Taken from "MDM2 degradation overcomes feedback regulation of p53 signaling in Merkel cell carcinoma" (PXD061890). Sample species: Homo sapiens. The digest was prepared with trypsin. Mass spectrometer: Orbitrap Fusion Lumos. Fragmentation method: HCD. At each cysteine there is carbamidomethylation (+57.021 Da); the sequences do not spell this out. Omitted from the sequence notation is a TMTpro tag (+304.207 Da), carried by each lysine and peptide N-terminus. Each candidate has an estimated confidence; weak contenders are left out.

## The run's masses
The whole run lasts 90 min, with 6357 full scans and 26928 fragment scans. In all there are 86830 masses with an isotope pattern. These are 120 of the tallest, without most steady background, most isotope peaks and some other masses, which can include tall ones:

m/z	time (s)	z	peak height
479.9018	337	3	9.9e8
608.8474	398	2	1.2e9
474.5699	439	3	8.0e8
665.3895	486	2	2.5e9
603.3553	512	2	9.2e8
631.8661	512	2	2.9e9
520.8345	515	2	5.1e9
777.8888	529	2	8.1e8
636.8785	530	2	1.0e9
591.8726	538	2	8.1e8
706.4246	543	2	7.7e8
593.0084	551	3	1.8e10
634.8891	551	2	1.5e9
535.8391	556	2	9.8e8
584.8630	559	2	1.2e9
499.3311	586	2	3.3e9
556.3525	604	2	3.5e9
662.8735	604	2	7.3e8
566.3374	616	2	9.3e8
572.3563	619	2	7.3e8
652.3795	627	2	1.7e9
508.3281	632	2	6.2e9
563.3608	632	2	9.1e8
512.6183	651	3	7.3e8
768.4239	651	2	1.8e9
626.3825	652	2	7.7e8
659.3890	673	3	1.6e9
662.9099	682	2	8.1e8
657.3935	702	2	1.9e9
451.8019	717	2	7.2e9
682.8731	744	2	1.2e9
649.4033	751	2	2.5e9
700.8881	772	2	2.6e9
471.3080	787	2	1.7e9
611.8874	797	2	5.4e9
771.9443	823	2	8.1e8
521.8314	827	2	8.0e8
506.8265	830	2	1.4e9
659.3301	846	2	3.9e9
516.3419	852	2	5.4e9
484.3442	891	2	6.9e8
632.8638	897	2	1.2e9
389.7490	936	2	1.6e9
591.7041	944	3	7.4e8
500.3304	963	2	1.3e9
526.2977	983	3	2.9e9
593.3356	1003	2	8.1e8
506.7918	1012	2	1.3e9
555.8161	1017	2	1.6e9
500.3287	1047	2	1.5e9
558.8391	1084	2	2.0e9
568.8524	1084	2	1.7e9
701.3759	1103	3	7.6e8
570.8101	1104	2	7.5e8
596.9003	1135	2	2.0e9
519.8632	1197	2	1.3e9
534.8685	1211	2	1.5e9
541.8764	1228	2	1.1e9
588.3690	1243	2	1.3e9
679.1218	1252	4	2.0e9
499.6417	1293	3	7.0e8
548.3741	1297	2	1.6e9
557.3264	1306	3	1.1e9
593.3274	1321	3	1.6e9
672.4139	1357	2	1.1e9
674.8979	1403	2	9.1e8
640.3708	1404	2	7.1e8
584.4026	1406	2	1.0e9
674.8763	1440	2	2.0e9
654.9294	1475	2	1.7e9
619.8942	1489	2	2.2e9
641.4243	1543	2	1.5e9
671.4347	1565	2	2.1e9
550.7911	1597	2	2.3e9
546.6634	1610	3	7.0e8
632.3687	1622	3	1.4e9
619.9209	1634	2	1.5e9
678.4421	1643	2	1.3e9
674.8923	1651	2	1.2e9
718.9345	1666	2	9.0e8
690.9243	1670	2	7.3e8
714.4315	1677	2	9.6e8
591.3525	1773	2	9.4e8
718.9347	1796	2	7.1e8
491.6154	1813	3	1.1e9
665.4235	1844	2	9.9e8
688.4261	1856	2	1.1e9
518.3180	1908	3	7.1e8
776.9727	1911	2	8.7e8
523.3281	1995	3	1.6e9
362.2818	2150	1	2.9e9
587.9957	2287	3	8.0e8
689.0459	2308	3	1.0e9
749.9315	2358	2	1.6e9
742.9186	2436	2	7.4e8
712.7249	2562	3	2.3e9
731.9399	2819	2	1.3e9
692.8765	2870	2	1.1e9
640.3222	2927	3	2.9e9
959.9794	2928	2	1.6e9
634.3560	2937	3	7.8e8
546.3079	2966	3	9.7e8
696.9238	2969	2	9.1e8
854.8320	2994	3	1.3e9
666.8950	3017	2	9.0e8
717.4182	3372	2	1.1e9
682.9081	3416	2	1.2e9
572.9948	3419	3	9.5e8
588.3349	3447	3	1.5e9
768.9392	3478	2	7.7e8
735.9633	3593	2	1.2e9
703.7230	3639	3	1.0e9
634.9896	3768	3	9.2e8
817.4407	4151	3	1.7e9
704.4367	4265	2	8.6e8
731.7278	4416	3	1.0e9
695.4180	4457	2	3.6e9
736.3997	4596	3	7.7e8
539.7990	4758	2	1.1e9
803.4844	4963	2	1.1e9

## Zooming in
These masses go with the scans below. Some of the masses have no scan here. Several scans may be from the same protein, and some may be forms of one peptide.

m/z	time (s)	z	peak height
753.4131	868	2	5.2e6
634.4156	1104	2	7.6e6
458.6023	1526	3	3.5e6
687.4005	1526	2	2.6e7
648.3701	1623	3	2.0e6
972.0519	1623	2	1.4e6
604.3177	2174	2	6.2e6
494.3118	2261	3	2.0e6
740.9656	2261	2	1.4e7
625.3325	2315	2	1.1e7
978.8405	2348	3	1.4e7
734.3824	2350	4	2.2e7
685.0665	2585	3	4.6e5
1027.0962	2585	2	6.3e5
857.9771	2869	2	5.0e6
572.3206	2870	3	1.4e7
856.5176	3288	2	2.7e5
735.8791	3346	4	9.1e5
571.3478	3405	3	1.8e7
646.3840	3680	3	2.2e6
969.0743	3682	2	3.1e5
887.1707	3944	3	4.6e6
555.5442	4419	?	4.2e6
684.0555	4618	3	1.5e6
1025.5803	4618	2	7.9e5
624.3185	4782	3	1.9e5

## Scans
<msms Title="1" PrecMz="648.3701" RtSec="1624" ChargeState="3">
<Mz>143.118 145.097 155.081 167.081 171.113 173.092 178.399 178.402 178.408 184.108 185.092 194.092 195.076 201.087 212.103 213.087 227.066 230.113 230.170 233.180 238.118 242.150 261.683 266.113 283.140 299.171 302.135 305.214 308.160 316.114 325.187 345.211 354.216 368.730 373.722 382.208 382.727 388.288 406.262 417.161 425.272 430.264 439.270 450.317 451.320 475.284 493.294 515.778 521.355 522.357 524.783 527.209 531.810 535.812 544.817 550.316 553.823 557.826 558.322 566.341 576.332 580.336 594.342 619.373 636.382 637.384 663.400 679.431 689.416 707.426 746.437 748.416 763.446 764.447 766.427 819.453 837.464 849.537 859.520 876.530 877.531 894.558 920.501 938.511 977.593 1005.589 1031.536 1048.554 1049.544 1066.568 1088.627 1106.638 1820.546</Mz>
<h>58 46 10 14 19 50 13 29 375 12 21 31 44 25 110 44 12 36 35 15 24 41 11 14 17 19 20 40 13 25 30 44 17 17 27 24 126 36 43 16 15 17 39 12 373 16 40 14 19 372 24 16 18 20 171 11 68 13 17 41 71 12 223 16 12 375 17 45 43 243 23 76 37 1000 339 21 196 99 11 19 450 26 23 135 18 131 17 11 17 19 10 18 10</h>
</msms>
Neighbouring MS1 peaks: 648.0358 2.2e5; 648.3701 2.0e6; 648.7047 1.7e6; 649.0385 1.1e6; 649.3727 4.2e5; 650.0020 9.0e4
Annotation:
143.118	internal LG-CO
145.097	internal TA-CO
155.081	internal TA-H2O
171.113	internal LG
173.092	internal TA
201.087	internal AE
212.103	internal QT-H2O
230.113	internal QT
242.150	internal LQ
261.683	y2²⁺
299.171	internal GLQ
302.135	internal TAE
305.214	cleaved tag
316.114	internal AED
406.262	b1
417.161	internal TAED
451.320	y1
475.284	b2-H2O
493.294	b2
522.357	y2
524.783	y7-H2O²⁺
576.332	b3-H2O
594.342	b3
619.373	y3-H2O
637.384	y3
679.431	a4
689.416	b4-H2O
707.426	b4
746.437	b5-H2O
748.416	y4-H2O
764.447	b5
766.427	y4
819.453	y5-H2O
837.464	y5
849.537	a6
859.520	b6-H2O
877.531	b6
920.501	y6-H2O
938.511	y6
977.593	a7
1005.589	b7
1048.554	y7-H2O
1049.544	y7-NH3
1066.568	y7
1088.627	b8-H2O
1106.638	b8
Hits: {"TSTLGLQTAEDAK": "99%"}

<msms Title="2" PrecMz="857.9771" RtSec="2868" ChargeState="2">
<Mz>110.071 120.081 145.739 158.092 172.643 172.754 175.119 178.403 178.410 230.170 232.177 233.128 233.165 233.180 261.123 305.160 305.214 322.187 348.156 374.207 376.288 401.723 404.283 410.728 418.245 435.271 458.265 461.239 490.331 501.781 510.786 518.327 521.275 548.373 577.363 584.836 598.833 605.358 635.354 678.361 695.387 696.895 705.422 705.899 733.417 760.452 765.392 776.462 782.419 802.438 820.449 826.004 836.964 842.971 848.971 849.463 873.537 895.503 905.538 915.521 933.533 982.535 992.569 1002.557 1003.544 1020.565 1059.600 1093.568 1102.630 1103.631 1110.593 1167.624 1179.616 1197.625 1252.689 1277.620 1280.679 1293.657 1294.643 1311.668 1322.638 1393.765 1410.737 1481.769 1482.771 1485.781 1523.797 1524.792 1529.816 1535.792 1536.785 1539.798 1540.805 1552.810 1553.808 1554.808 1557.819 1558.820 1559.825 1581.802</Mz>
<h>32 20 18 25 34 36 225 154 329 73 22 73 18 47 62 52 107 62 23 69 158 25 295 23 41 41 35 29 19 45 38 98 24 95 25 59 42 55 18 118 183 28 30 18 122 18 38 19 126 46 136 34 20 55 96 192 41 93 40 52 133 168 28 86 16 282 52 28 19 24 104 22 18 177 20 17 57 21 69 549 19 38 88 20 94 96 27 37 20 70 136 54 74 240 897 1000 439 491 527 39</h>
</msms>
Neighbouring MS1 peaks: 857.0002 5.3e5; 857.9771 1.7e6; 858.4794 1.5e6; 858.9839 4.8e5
Annotation:
120.081	immonium F
158.092	y1-NH3
175.119	y1
305.160	y2-NH3
305.214	cleaved tag
322.187	y2
348.156	internal SPY
374.207	internal PYL
376.288	a1
404.283	b1
418.245	y3-NH3
435.271	y3
461.239	internal LSPY
490.331	a2
518.327	b2
521.275	internal PYLF
577.363	a3
605.358	b3
678.361	y5-NH3
695.387	y5
705.422	a4
733.417	b4
765.392	y6-NH3
782.419	y6
802.438	b5-H2O
820.449	b5
848.971	prec-H2O²⁺
849.463	prec-NH3²⁺
895.503	y7
905.538	a6
915.521	b6-H2O
933.533	b6
982.535	y8
992.569	a7
1002.557	b7-H2O
1003.544	b7-NH3
1020.565	b7
1093.568	y9-NH3
1110.593	y9
1179.616	y10-H2O
1197.625	y10
1252.689	a9
1280.679	b9
1293.657	y11-H2O
1294.643	y11-NH3
1311.668	y11
1393.765	b10
1523.797	b11-NH3
1524.792	b11-NH3+i
Hits: {"VNSQSLSPYLFR": "99%"}

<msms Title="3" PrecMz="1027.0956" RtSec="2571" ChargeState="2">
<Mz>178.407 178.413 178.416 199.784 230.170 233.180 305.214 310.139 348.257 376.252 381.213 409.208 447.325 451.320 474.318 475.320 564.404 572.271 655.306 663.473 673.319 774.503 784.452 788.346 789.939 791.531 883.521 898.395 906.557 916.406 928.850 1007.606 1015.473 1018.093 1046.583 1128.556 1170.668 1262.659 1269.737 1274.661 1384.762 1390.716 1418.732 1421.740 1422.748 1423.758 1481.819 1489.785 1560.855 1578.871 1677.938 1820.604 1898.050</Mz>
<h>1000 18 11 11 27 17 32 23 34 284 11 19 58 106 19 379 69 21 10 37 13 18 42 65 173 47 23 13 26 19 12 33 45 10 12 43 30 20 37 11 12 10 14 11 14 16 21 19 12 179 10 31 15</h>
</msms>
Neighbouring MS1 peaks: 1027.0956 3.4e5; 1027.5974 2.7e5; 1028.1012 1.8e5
Annotation:
305.214	cleaved tag
310.139	internal PPD
348.257	a1
376.252	b1
409.208	internal VPPD
447.325	a2
451.320	y1
475.320	b2
564.404	y2
572.271	internal PPDVY
663.473	y3
673.319	internal PPDVYT
774.503	y4-NH3
784.452	b5
789.939	y11²⁺
791.531	y4
883.521	b6
906.557	y5
1007.606	y6
1018.093	prec-H2O²⁺
1046.583	b7
1170.668	y7
1262.659	b9
1269.737	y8
1384.762	y9
1390.716	b10
1481.819	y10
1489.785	b11
1560.855	y11-H2O
1578.871	y11
1677.938	y12
Hits: {"AVPPDVYTDQVIK": "99%"}

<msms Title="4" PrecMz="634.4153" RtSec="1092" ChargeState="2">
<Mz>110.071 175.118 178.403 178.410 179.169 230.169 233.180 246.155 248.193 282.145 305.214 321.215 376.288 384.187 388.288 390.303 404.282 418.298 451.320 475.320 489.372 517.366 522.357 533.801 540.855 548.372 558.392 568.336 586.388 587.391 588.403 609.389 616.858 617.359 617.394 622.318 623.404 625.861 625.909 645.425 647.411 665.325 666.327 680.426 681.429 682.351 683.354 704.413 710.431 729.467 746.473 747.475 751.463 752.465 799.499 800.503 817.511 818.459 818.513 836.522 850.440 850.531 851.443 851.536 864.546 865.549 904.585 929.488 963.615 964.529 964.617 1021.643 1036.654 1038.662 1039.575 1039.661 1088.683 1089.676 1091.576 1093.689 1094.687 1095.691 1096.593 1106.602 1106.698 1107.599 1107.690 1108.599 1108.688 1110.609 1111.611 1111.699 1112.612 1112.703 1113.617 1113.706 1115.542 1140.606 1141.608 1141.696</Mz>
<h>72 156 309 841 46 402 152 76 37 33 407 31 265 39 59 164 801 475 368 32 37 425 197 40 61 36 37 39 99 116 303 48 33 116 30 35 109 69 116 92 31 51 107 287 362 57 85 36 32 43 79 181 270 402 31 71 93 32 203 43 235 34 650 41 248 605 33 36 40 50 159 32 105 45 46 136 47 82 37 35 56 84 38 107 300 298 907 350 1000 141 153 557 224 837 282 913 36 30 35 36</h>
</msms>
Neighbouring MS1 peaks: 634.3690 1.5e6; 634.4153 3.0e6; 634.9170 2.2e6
Annotation:
305.214	cleaved tag
376.288	a1
404.282	b1
451.320	y1
489.372	a2
517.366	b2
522.357	y2
588.403	b3
623.404	y3
645.425	b4
680.426	y4
746.473	b5
751.463	y5
799.499	b6-H2O
817.511	b6
864.546	y6
Hits: {"VLAGTAK": "95%"}

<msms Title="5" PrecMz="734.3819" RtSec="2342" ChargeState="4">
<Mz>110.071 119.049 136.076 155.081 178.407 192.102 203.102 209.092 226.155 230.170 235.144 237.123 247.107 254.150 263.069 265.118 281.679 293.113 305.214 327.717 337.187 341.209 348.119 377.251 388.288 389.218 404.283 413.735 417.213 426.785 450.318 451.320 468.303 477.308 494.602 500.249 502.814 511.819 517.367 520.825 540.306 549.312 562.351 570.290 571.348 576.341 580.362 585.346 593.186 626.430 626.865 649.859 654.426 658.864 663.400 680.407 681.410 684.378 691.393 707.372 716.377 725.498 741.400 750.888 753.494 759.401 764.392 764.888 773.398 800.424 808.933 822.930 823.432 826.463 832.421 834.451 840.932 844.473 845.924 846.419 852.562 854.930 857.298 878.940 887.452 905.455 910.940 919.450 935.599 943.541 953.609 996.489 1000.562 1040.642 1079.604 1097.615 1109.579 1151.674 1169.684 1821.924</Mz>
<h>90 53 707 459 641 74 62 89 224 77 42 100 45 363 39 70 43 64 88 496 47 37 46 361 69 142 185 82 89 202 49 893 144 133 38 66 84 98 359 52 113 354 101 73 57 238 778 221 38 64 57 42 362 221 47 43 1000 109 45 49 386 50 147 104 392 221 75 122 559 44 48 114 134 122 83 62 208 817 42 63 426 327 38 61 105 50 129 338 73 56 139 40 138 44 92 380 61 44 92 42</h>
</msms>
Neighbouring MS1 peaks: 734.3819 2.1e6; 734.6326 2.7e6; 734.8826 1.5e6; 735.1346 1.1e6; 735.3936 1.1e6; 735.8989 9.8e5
Annotation:
110.071	immonium H
136.076	immonium Y
155.081	internal PG
237.123	internal YT-CO
247.107	internal YT-H2O
254.150	internal PGV
263.069	internal M[Oxidation]D
265.118	internal YT
281.679	y2-H2O²⁺
293.113	internal YE
305.214	cleaved tag
327.717	b3²⁺
341.209	y3²⁺
377.251	b4²⁺
404.283	b1
413.735	y4-H2O²⁺
417.213	internal PGVY
426.785	b5²⁺
451.320	y1
468.303	b6-H2O²⁺
477.308	b6²⁺
511.819	b7-H2O²⁺
517.367	b2
520.825	b7²⁺
540.306	y7-H2O²⁺
549.312	y7²⁺
562.351	y2-H2O
576.341	b8-H2O²⁺
580.362	y2
585.346	b8²⁺
626.430	a3
649.859	b9-H2O²⁺
654.426	b3
658.864	b9²⁺
663.400	y3-H2O
681.410	y3
707.372	b10-H2O²⁺
716.377	b10²⁺
725.498	a4
753.494	b4
764.392	b11-H2O²⁺
764.888	b11-NH3²⁺
773.398	b11²⁺
826.463	y4-H2O
844.473	y4
845.924	b12-H2O²⁺
846.419	b12-NH3²⁺
852.562	b5
854.930	b12²⁺
910.940	b13-NH3²⁺
919.450	b13²⁺
935.599	b6-H2O
943.541	y5
953.609	b6
996.489	b15²⁺
1000.562	y6
1040.642	b7
1079.604	y7-H2O
1097.615	y7
1151.674	b8-H2O
1169.684	b8
Hits: {"VIHVVTSEM[Oxidation]DNYEPGVYTEK": "99%"}

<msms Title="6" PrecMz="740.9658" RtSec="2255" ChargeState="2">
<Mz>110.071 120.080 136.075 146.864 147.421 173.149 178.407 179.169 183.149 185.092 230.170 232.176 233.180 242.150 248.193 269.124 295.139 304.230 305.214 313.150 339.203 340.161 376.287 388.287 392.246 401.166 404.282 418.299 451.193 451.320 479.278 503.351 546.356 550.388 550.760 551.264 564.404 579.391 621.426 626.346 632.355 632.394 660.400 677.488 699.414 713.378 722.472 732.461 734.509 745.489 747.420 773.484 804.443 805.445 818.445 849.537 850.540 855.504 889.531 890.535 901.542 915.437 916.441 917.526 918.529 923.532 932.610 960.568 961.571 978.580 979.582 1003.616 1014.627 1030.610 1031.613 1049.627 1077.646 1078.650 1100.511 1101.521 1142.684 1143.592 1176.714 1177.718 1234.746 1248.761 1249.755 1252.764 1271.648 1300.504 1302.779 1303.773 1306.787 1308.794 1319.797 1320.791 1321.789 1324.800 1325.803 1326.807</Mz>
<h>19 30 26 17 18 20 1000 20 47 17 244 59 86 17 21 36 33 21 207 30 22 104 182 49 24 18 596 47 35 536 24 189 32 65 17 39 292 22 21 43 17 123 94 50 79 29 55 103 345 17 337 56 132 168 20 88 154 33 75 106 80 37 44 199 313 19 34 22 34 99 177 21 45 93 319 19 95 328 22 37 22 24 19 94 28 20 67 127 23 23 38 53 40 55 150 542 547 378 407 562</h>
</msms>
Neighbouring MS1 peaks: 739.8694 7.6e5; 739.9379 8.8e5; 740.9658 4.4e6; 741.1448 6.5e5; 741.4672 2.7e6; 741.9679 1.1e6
Annotation:
305.214	cleaved tag
376.287	a1
401.166	internal VEDG
404.282	b1
451.320	y1
503.351	b2
564.404	y2
632.394	b3
677.488	y3
734.509	y4
747.420	b4
804.443	b5
849.537	y5
889.531	a6
917.526	b6
960.568	y6-H2O
978.580	y6
1030.610	b7
1077.646	y7
Hits: {"VVEDGILK": "99%"}

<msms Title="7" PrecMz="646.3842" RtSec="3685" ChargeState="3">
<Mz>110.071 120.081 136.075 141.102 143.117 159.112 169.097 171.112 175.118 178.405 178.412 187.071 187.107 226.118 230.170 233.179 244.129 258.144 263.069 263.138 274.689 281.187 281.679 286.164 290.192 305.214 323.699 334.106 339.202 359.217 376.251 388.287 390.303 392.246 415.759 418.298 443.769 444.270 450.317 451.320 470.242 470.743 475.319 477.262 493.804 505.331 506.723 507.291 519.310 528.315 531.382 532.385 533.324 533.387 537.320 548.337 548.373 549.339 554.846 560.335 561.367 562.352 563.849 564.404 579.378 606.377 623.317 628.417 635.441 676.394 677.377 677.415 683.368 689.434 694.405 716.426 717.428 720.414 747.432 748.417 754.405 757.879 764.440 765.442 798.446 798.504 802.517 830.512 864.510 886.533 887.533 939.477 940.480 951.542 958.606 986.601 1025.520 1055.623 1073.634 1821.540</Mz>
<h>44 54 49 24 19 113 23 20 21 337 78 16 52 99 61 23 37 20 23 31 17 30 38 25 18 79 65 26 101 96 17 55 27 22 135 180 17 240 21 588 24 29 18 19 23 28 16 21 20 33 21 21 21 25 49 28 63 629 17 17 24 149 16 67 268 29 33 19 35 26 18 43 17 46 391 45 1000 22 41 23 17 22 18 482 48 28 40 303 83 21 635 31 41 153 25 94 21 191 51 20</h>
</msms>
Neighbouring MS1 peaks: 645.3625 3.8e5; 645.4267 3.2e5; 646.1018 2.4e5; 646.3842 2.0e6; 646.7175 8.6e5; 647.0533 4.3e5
Annotation:
141.102	internal PA-CO
143.117	internal LG-CO
159.112	internal VS-CO
169.097	internal PA
171.112	internal LG
187.071	internal AD
187.107	internal VS
226.118	internal GVS-H2O
244.129	internal GVS
258.144	internal SVA
281.679	y2-NH3²⁺
290.192	y2²⁺
305.214	cleaved tag
339.202	internal PALG
390.303	a1
418.298	b1
451.320	y1
549.339	b2
561.367	y2-H2O
562.352	y2-NH3
579.378	y2
676.394	y3-H2O
677.377	y3-NH3
689.434	a4
694.405	y3
717.428	b4
747.432	y4-H2O
748.417	y4-NH3
765.442	y4
802.517	a5
830.512	b5
864.510	y5
887.533	b6
951.542	y6
958.606	a7
986.601	b7
1055.623	b8-H2O
1073.634	b8
Hits: {"LMPALGVSVADQK": "99%"}

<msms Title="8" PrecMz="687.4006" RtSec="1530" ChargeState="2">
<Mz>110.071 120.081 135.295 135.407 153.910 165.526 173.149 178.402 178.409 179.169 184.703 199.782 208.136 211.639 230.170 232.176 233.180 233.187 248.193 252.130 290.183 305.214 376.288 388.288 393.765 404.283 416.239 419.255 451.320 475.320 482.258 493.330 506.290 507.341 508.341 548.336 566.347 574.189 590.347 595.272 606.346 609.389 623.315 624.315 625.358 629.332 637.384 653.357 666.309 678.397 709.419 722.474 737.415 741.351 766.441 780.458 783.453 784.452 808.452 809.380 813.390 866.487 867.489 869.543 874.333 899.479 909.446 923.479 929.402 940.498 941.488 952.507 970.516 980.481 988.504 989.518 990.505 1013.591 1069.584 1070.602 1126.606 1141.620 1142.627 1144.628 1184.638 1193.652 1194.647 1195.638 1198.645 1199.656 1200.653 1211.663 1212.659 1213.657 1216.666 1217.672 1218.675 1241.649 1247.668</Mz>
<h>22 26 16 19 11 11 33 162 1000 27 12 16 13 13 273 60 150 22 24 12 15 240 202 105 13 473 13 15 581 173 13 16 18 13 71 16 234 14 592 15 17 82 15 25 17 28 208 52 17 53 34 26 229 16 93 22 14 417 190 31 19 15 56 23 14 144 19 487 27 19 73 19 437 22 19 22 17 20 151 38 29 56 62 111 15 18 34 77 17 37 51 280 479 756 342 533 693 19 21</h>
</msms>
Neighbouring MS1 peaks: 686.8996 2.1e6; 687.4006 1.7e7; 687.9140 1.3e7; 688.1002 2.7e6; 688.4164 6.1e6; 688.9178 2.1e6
Annotation:
120.081	immonium F
305.214	cleaved tag
376.288	a1
404.283	b1
451.320	y1
475.320	b2
548.336	y2-H2O
566.347	y2
590.347	b3
637.384	y3
678.397	prec-H2O²⁺
709.419	a4
737.415	b4
766.441	y4-H2O
780.458	a5
784.452	y4
808.452	b5
899.479	y5
923.479	b6
952.507	y6-H2O
970.516	y6
Hits: {"VADFADK": "99%"}

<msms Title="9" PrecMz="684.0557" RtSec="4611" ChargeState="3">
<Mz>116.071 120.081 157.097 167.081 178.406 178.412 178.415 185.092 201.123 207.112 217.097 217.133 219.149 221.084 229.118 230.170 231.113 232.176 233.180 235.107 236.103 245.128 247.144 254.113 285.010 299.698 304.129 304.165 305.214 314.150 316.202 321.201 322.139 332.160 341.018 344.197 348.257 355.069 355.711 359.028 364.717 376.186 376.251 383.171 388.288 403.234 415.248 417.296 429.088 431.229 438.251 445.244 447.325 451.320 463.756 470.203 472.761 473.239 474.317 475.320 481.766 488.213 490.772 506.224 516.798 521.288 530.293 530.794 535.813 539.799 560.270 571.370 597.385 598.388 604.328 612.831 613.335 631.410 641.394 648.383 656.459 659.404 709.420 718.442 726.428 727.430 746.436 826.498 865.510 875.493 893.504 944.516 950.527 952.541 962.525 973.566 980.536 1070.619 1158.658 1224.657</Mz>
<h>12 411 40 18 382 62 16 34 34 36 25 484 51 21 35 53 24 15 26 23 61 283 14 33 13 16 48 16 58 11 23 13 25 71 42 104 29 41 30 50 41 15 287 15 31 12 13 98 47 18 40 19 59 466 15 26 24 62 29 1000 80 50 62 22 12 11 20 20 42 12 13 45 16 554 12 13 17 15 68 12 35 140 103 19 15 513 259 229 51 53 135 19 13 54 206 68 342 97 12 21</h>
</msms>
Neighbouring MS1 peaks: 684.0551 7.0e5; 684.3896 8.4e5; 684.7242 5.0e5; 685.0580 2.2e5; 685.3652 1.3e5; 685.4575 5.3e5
Annotation:
120.081	immonium F
157.097	internal PS-CO
167.081	internal PS-H2O
185.092	internal PS
201.123	internal VE-CO
207.112	internal SF-CO
217.097	internal SF-H2O
217.133	internal PF-CO
219.149	internal FV-CO
229.118	internal VE
235.107	internal SF
245.128	internal PF
247.144	internal FV
299.698	y2²⁺
304.129	internal SSF-H2O
305.214	cleaved tag
314.150	internal FSP-H2O
322.139	internal SSF
332.160	internal FSP
344.197	internal PFV
348.257	a1
376.186	internal FVE
376.251	b1
431.229	internal SPFV
447.325	a2
451.320	y1
473.239	internal PFVE
475.320	b2
506.224	internal PSSFS
535.813	y6²⁺
598.388	y2
631.410	a4
641.394	b4-H2O
659.404	b4
709.420	y3-H2O
718.442	a5
727.430	y3
746.436	b5
826.498	y4
865.510	a6
875.493	b6-H2O
893.504	b6
952.541	a7
962.525	b7-H2O
973.566	y5
980.536	b7
1070.619	y6
1224.657	b9
Hits: {"AVPSSFSPFVEFK": "99%"}

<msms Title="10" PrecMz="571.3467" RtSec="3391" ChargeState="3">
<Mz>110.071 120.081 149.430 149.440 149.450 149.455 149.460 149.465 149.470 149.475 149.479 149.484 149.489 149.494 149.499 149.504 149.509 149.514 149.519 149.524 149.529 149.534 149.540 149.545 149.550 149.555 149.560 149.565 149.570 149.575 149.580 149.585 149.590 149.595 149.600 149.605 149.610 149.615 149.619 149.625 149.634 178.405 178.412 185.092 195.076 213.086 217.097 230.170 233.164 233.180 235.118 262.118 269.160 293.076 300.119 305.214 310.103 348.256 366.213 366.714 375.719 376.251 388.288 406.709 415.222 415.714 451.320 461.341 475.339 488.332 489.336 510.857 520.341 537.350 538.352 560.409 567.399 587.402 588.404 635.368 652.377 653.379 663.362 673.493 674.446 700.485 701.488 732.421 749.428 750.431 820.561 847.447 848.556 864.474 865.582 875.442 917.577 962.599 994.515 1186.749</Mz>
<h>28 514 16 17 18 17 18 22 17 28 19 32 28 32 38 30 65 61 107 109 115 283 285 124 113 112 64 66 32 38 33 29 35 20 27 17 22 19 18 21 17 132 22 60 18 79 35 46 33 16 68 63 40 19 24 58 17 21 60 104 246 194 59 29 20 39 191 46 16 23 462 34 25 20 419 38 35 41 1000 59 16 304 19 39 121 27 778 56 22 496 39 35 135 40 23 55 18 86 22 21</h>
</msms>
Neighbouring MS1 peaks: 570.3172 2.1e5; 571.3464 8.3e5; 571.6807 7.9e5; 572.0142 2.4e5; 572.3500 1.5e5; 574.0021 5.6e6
Annotation:
120.081	immonium F
185.092	internal PD-CO
213.086	internal PD
262.118	internal FN
300.119	internal PDS
305.214	cleaved tag
348.256	a1
366.714	y4-H2O²⁺
375.719	y4²⁺
376.251	b1
451.320	y1
461.341	a2
489.336	b2
520.341	y2-H2O
538.352	y2
560.409	a3
588.404	b3
635.368	y3-H2O
653.379	y3
673.493	a4
701.488	b4
732.421	y4-H2O
750.431	y4
820.561	a5
847.447	y5-NH3
848.556	b5
864.474	y5
962.599	b6
994.515	y6-NH3
Hits: {"AIVLFNPDSK": "99%"}

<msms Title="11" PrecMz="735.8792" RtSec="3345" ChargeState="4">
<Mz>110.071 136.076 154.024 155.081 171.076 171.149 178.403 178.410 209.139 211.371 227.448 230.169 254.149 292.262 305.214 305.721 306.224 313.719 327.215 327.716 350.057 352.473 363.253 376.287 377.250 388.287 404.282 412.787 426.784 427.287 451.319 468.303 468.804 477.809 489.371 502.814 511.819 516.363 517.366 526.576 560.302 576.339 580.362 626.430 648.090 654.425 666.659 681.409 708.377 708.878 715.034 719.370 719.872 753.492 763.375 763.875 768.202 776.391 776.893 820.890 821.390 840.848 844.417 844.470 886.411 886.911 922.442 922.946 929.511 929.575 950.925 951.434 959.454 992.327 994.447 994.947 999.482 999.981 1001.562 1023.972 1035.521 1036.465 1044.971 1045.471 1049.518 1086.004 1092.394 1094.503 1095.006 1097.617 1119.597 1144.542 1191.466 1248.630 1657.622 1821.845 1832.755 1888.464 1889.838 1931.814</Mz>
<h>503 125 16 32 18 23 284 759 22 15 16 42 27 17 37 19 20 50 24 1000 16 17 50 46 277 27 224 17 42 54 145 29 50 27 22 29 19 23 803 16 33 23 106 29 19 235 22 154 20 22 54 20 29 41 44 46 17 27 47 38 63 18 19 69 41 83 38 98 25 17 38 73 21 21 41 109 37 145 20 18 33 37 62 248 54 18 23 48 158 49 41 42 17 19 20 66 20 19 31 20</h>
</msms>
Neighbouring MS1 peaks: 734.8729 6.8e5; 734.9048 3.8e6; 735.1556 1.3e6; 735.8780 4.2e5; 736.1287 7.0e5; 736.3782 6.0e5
Relative to scan 5, this peptide measures about 5.99 Da heavier. The peaks in common include scan 5's b4, b4²⁺, b5²⁺, y1, y2, y3, y4 and y7. Shifted by that mass, divided by the ion's charge: scan 5's b13²⁺ to 922.442, b15²⁺ to 999.482.
Annotation:
110.071	immonium H
136.076	immonium Y
155.081	internal PG
254.149	internal PGV
305.214	cleaved tag
327.716	b3²⁺
376.287	a1
377.250	b4²⁺
404.282	b1
426.784	b5²⁺
451.319	y1
468.303	b6-H2O²⁺
489.371	a2
511.819	b7-H2O²⁺
517.366	b2
576.339	b8-H2O²⁺
580.362	y2
626.430	a3
654.425	b3
681.409	y3
708.377	b10²⁺
708.878	b10²⁺+i
753.492	b4
763.375	y10²⁺
763.875	y10²⁺+i
820.890	y11²⁺
821.390	y11²⁺+i
844.470	y4
886.411	y12²⁺
886.911	y12²⁺+i
922.442	b13²⁺
950.925	y13²⁺
951.434	y13²⁺+i
994.447	y14²⁺
999.482	b15²⁺
1036.465	y15-NH3²⁺
1044.971	y15²⁺
1094.503	y16²⁺
1097.617	y7
1248.630	y8
Hits: {"VIHVVTSEMDNYEPGVYTEK, carrying a sodium ion in place of a proton (+21.982 Da) at an undetermined site": "90%"}

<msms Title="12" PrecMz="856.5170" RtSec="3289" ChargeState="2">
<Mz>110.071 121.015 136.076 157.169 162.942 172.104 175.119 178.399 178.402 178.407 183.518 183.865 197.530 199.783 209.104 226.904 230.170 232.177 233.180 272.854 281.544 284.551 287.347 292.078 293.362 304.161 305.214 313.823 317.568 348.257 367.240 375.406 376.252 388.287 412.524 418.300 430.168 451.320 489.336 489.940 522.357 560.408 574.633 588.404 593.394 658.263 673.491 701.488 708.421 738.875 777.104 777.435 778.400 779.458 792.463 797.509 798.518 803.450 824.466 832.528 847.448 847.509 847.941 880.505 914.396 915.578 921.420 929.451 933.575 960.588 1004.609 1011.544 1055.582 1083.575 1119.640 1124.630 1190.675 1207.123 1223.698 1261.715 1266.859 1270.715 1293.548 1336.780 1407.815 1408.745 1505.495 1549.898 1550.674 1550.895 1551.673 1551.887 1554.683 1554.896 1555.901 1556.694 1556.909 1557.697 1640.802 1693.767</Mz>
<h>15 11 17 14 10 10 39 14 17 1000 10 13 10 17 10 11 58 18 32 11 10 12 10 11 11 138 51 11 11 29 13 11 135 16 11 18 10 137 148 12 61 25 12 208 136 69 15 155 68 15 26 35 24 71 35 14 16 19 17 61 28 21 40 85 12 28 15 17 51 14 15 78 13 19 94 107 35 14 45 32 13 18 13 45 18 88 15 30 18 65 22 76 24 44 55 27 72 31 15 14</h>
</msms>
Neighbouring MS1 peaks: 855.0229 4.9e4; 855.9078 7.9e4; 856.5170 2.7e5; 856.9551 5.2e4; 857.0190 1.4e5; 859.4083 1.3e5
The same neutral mass as scan 10, at another charge, but 2 min earlier. Shared peaks include that scan's b1, b2, b3, b4 and y1.
Annotation:
305.214	cleaved tag
348.257	a1
376.252	b1
451.320	y1
489.336	b2
560.408	a3
588.404	b3
673.491	a4
701.488	b4
847.448	y5-NH3
847.509	prec-H2O²⁺
1011.544	y6
1124.630	y7
1223.698	y8
1261.715	b9
1336.780	y9
Hits: {"AIVLFNPDSK": "95%"}

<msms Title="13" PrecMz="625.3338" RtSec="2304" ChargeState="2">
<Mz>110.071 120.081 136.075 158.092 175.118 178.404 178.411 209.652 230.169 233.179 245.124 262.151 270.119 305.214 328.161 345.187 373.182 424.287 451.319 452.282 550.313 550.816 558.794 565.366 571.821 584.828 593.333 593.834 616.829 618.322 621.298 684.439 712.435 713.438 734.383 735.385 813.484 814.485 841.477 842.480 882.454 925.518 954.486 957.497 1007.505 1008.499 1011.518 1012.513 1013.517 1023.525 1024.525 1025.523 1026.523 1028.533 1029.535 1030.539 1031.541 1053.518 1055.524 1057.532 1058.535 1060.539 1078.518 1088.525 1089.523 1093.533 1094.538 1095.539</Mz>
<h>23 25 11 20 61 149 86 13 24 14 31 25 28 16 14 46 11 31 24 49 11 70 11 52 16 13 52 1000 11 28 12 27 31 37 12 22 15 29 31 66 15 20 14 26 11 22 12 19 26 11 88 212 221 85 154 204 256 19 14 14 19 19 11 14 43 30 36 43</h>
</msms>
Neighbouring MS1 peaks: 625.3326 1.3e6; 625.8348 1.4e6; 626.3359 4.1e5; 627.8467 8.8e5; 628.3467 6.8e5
Annotation:
120.081	immonium F
158.092	y1-NH3
175.118	y1
245.124	y2-NH3
262.151	y2
305.214	cleaved tag
345.187	y3-CH4SO
424.287	a1
452.282	b1
565.366	b2
593.333	prec-CH4SO²⁺
621.298	y5-CH4SO
684.439	a3
712.435	b3
734.383	y6-CH4SO
813.484	a4
841.477	b4
1057.532	b6-H2O
Hits: {"FLFEM[Oxidation]SR": "90%"}

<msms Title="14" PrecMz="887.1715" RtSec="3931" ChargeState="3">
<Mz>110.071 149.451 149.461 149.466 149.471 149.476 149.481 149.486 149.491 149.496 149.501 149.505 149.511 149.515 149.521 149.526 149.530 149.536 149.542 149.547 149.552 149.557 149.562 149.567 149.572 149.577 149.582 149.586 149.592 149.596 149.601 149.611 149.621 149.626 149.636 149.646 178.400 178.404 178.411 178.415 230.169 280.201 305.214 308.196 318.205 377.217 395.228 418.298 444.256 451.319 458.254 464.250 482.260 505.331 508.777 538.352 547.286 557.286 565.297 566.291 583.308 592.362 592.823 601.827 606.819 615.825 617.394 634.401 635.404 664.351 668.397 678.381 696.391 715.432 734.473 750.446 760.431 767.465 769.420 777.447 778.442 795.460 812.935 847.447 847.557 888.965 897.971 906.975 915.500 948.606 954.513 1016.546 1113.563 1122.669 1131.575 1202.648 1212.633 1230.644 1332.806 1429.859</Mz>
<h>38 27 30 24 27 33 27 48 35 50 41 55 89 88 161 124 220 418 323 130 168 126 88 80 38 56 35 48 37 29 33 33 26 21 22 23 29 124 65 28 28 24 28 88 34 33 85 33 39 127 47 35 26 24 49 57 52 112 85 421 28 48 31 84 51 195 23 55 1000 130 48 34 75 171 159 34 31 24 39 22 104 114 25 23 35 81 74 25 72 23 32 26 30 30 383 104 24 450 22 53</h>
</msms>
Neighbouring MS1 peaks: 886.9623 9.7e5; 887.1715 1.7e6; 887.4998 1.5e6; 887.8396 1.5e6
Annotation:
110.071	immonium H
305.214	cleaved tag
308.196	internal PPI
318.205	y3²⁺
395.228	internal PPIS
418.298	b1
451.319	y1
458.254	b5²⁺
482.260	internal PPISS
505.331	b2
508.777	b6²⁺
538.352	y2
557.286	b7-H2O²⁺
566.291	b7²⁺
583.308	internal PPISST
592.362	b3
606.819	b8-H2O²⁺
615.825	b8²⁺
617.394	y3-H2O
635.404	y3
664.351	b9²⁺
715.432	y11²⁺
734.473	y4
750.446	a4
760.431	b4-H2O
769.420	b11²⁺
778.442	b4
812.935	b12²⁺
847.447	b13-H2O²⁺
847.557	y5
897.971	b14-H2O²⁺
906.975	b14²⁺
915.500	b5
948.606	y6
954.513	b15-H2O²⁺
1016.546	b6
1113.563	b7-H2O
1122.669	y8
1131.575	b7
1202.648	a8
1212.633	b8-H2O
1230.644	b8
1332.806	y10
1429.859	y11
Hits: {"LSSWHTDVPPISSTLVPSK": "99%"}

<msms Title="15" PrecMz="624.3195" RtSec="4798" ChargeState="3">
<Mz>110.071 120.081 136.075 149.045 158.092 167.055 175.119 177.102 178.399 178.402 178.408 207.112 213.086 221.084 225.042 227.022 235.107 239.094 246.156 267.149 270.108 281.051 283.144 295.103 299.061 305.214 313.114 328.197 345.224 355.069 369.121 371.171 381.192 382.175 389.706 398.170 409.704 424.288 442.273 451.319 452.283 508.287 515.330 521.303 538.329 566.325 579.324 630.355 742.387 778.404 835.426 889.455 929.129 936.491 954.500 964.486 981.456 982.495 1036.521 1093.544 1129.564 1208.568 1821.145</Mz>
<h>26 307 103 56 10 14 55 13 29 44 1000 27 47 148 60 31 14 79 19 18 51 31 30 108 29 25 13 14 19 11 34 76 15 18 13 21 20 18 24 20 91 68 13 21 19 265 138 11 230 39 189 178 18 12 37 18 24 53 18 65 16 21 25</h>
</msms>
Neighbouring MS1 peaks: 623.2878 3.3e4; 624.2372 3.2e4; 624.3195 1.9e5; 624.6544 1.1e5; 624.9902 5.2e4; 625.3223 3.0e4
Annotation:
120.081	immonium F
136.075	immonium Y
158.092	y1-NH3
175.119	y1
207.112	internal YA-CO
213.086	internal PD
235.107	internal YA
246.156	y2
270.108	internal PDG
305.214	cleaved tag
328.197	y3-NH3
345.224	y3
382.175	internal FYA
398.170	internal YAY
424.288	a1
452.283	b1
508.287	y4
538.329	a2
566.325	b2
579.324	y5
742.387	y6
778.404	b4
835.426	b5
889.455	y7
954.500	a6
964.486	b6-H2O
982.495	b6
1036.521	y8
1093.544	y9
1129.564	b7
1208.568	y10
Hits: {"FNPDGFFYAYVAR": "99%"}

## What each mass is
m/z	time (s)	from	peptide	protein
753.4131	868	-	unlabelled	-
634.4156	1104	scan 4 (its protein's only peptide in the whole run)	VLAGTAK	SPG7 (rests on one peptide)
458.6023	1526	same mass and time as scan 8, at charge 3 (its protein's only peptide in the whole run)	VADFADK	ATP5PB (rests on one peptide)
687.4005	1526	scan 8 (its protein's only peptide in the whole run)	VADFADK	ATP5PB (rests on one peptide)
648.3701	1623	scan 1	TSTLGLQTAEDAK	CEP97
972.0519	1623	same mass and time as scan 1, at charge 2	TSTLGLQTAEDAK	CEP97
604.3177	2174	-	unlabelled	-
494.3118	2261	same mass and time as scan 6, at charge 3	VVEDGILK	CTNNA1
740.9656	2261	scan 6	VVEDGILK	CTNNA1
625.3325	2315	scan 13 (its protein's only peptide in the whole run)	FLFEM[Oxidation]SR	DAAM1 (rests on one peptide)
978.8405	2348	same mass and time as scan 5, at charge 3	VIHVVTSEM[Oxidation]DNYEPGVYTEK	CTNNA1
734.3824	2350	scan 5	VIHVVTSEM[Oxidation]DNYEPGVYTEK	CTNNA1
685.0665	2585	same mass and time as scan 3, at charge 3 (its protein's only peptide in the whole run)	AVPPDVYTDQVIK	INTS8 (rests on one peptide)
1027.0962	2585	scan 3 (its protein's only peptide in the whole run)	AVPPDVYTDQVIK	INTS8 (rests on one peptide)
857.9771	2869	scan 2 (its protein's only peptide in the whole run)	VNSQSLSPYLFR	SPP2 (rests on one peptide)
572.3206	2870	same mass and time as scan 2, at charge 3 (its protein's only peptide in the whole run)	VNSQSLSPYLFR	SPP2 (rests on one peptide)
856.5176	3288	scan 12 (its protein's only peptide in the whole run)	AIVLFNPDSK	RXRA (rests on one peptide)
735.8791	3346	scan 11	VIHVVTSEMDNYEPGVYTEK with a sodium ion in place of a proton (+21.982 Da); the site is not settled	CTNNA1
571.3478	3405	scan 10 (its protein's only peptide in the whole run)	AIVLFNPDSK	RXRA (rests on one peptide)
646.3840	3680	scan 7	LMPALGVSVADQK	NFRKB
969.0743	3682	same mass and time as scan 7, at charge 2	LMPALGVSVADQK	NFRKB
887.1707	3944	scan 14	LSSWHTDVPPISSTLVPSK	CEP97
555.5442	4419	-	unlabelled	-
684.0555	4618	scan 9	AVPSSFSPFVEFK	NFRKB
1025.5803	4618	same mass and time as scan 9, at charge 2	AVPSSFSPFVEFK	NFRKB
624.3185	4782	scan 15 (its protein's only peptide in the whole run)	FNPDGFFYAYVAR	MON1B (rests on one peptide)

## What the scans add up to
- Scans 1 and 14: 2 peptides of Centrosomal protein of 97 kDa (CEP97, Q8IW35). These scans cover residues 277-289 and 646-664 of its 865 residues.
- Scans 5, 6 and 11: 2 peptides of Catenin alpha-1 (CTNNA1, P35221). These scans cover residues 156-163 and 552-571 of its 906 residues.
- Scans 7 and 9: 2 peptides of Nuclear factor related to kappa-B-binding protein (NFRKB, Q6P4R8). These scans cover residues 440-452 and 1060-1072 of its 1299 residues.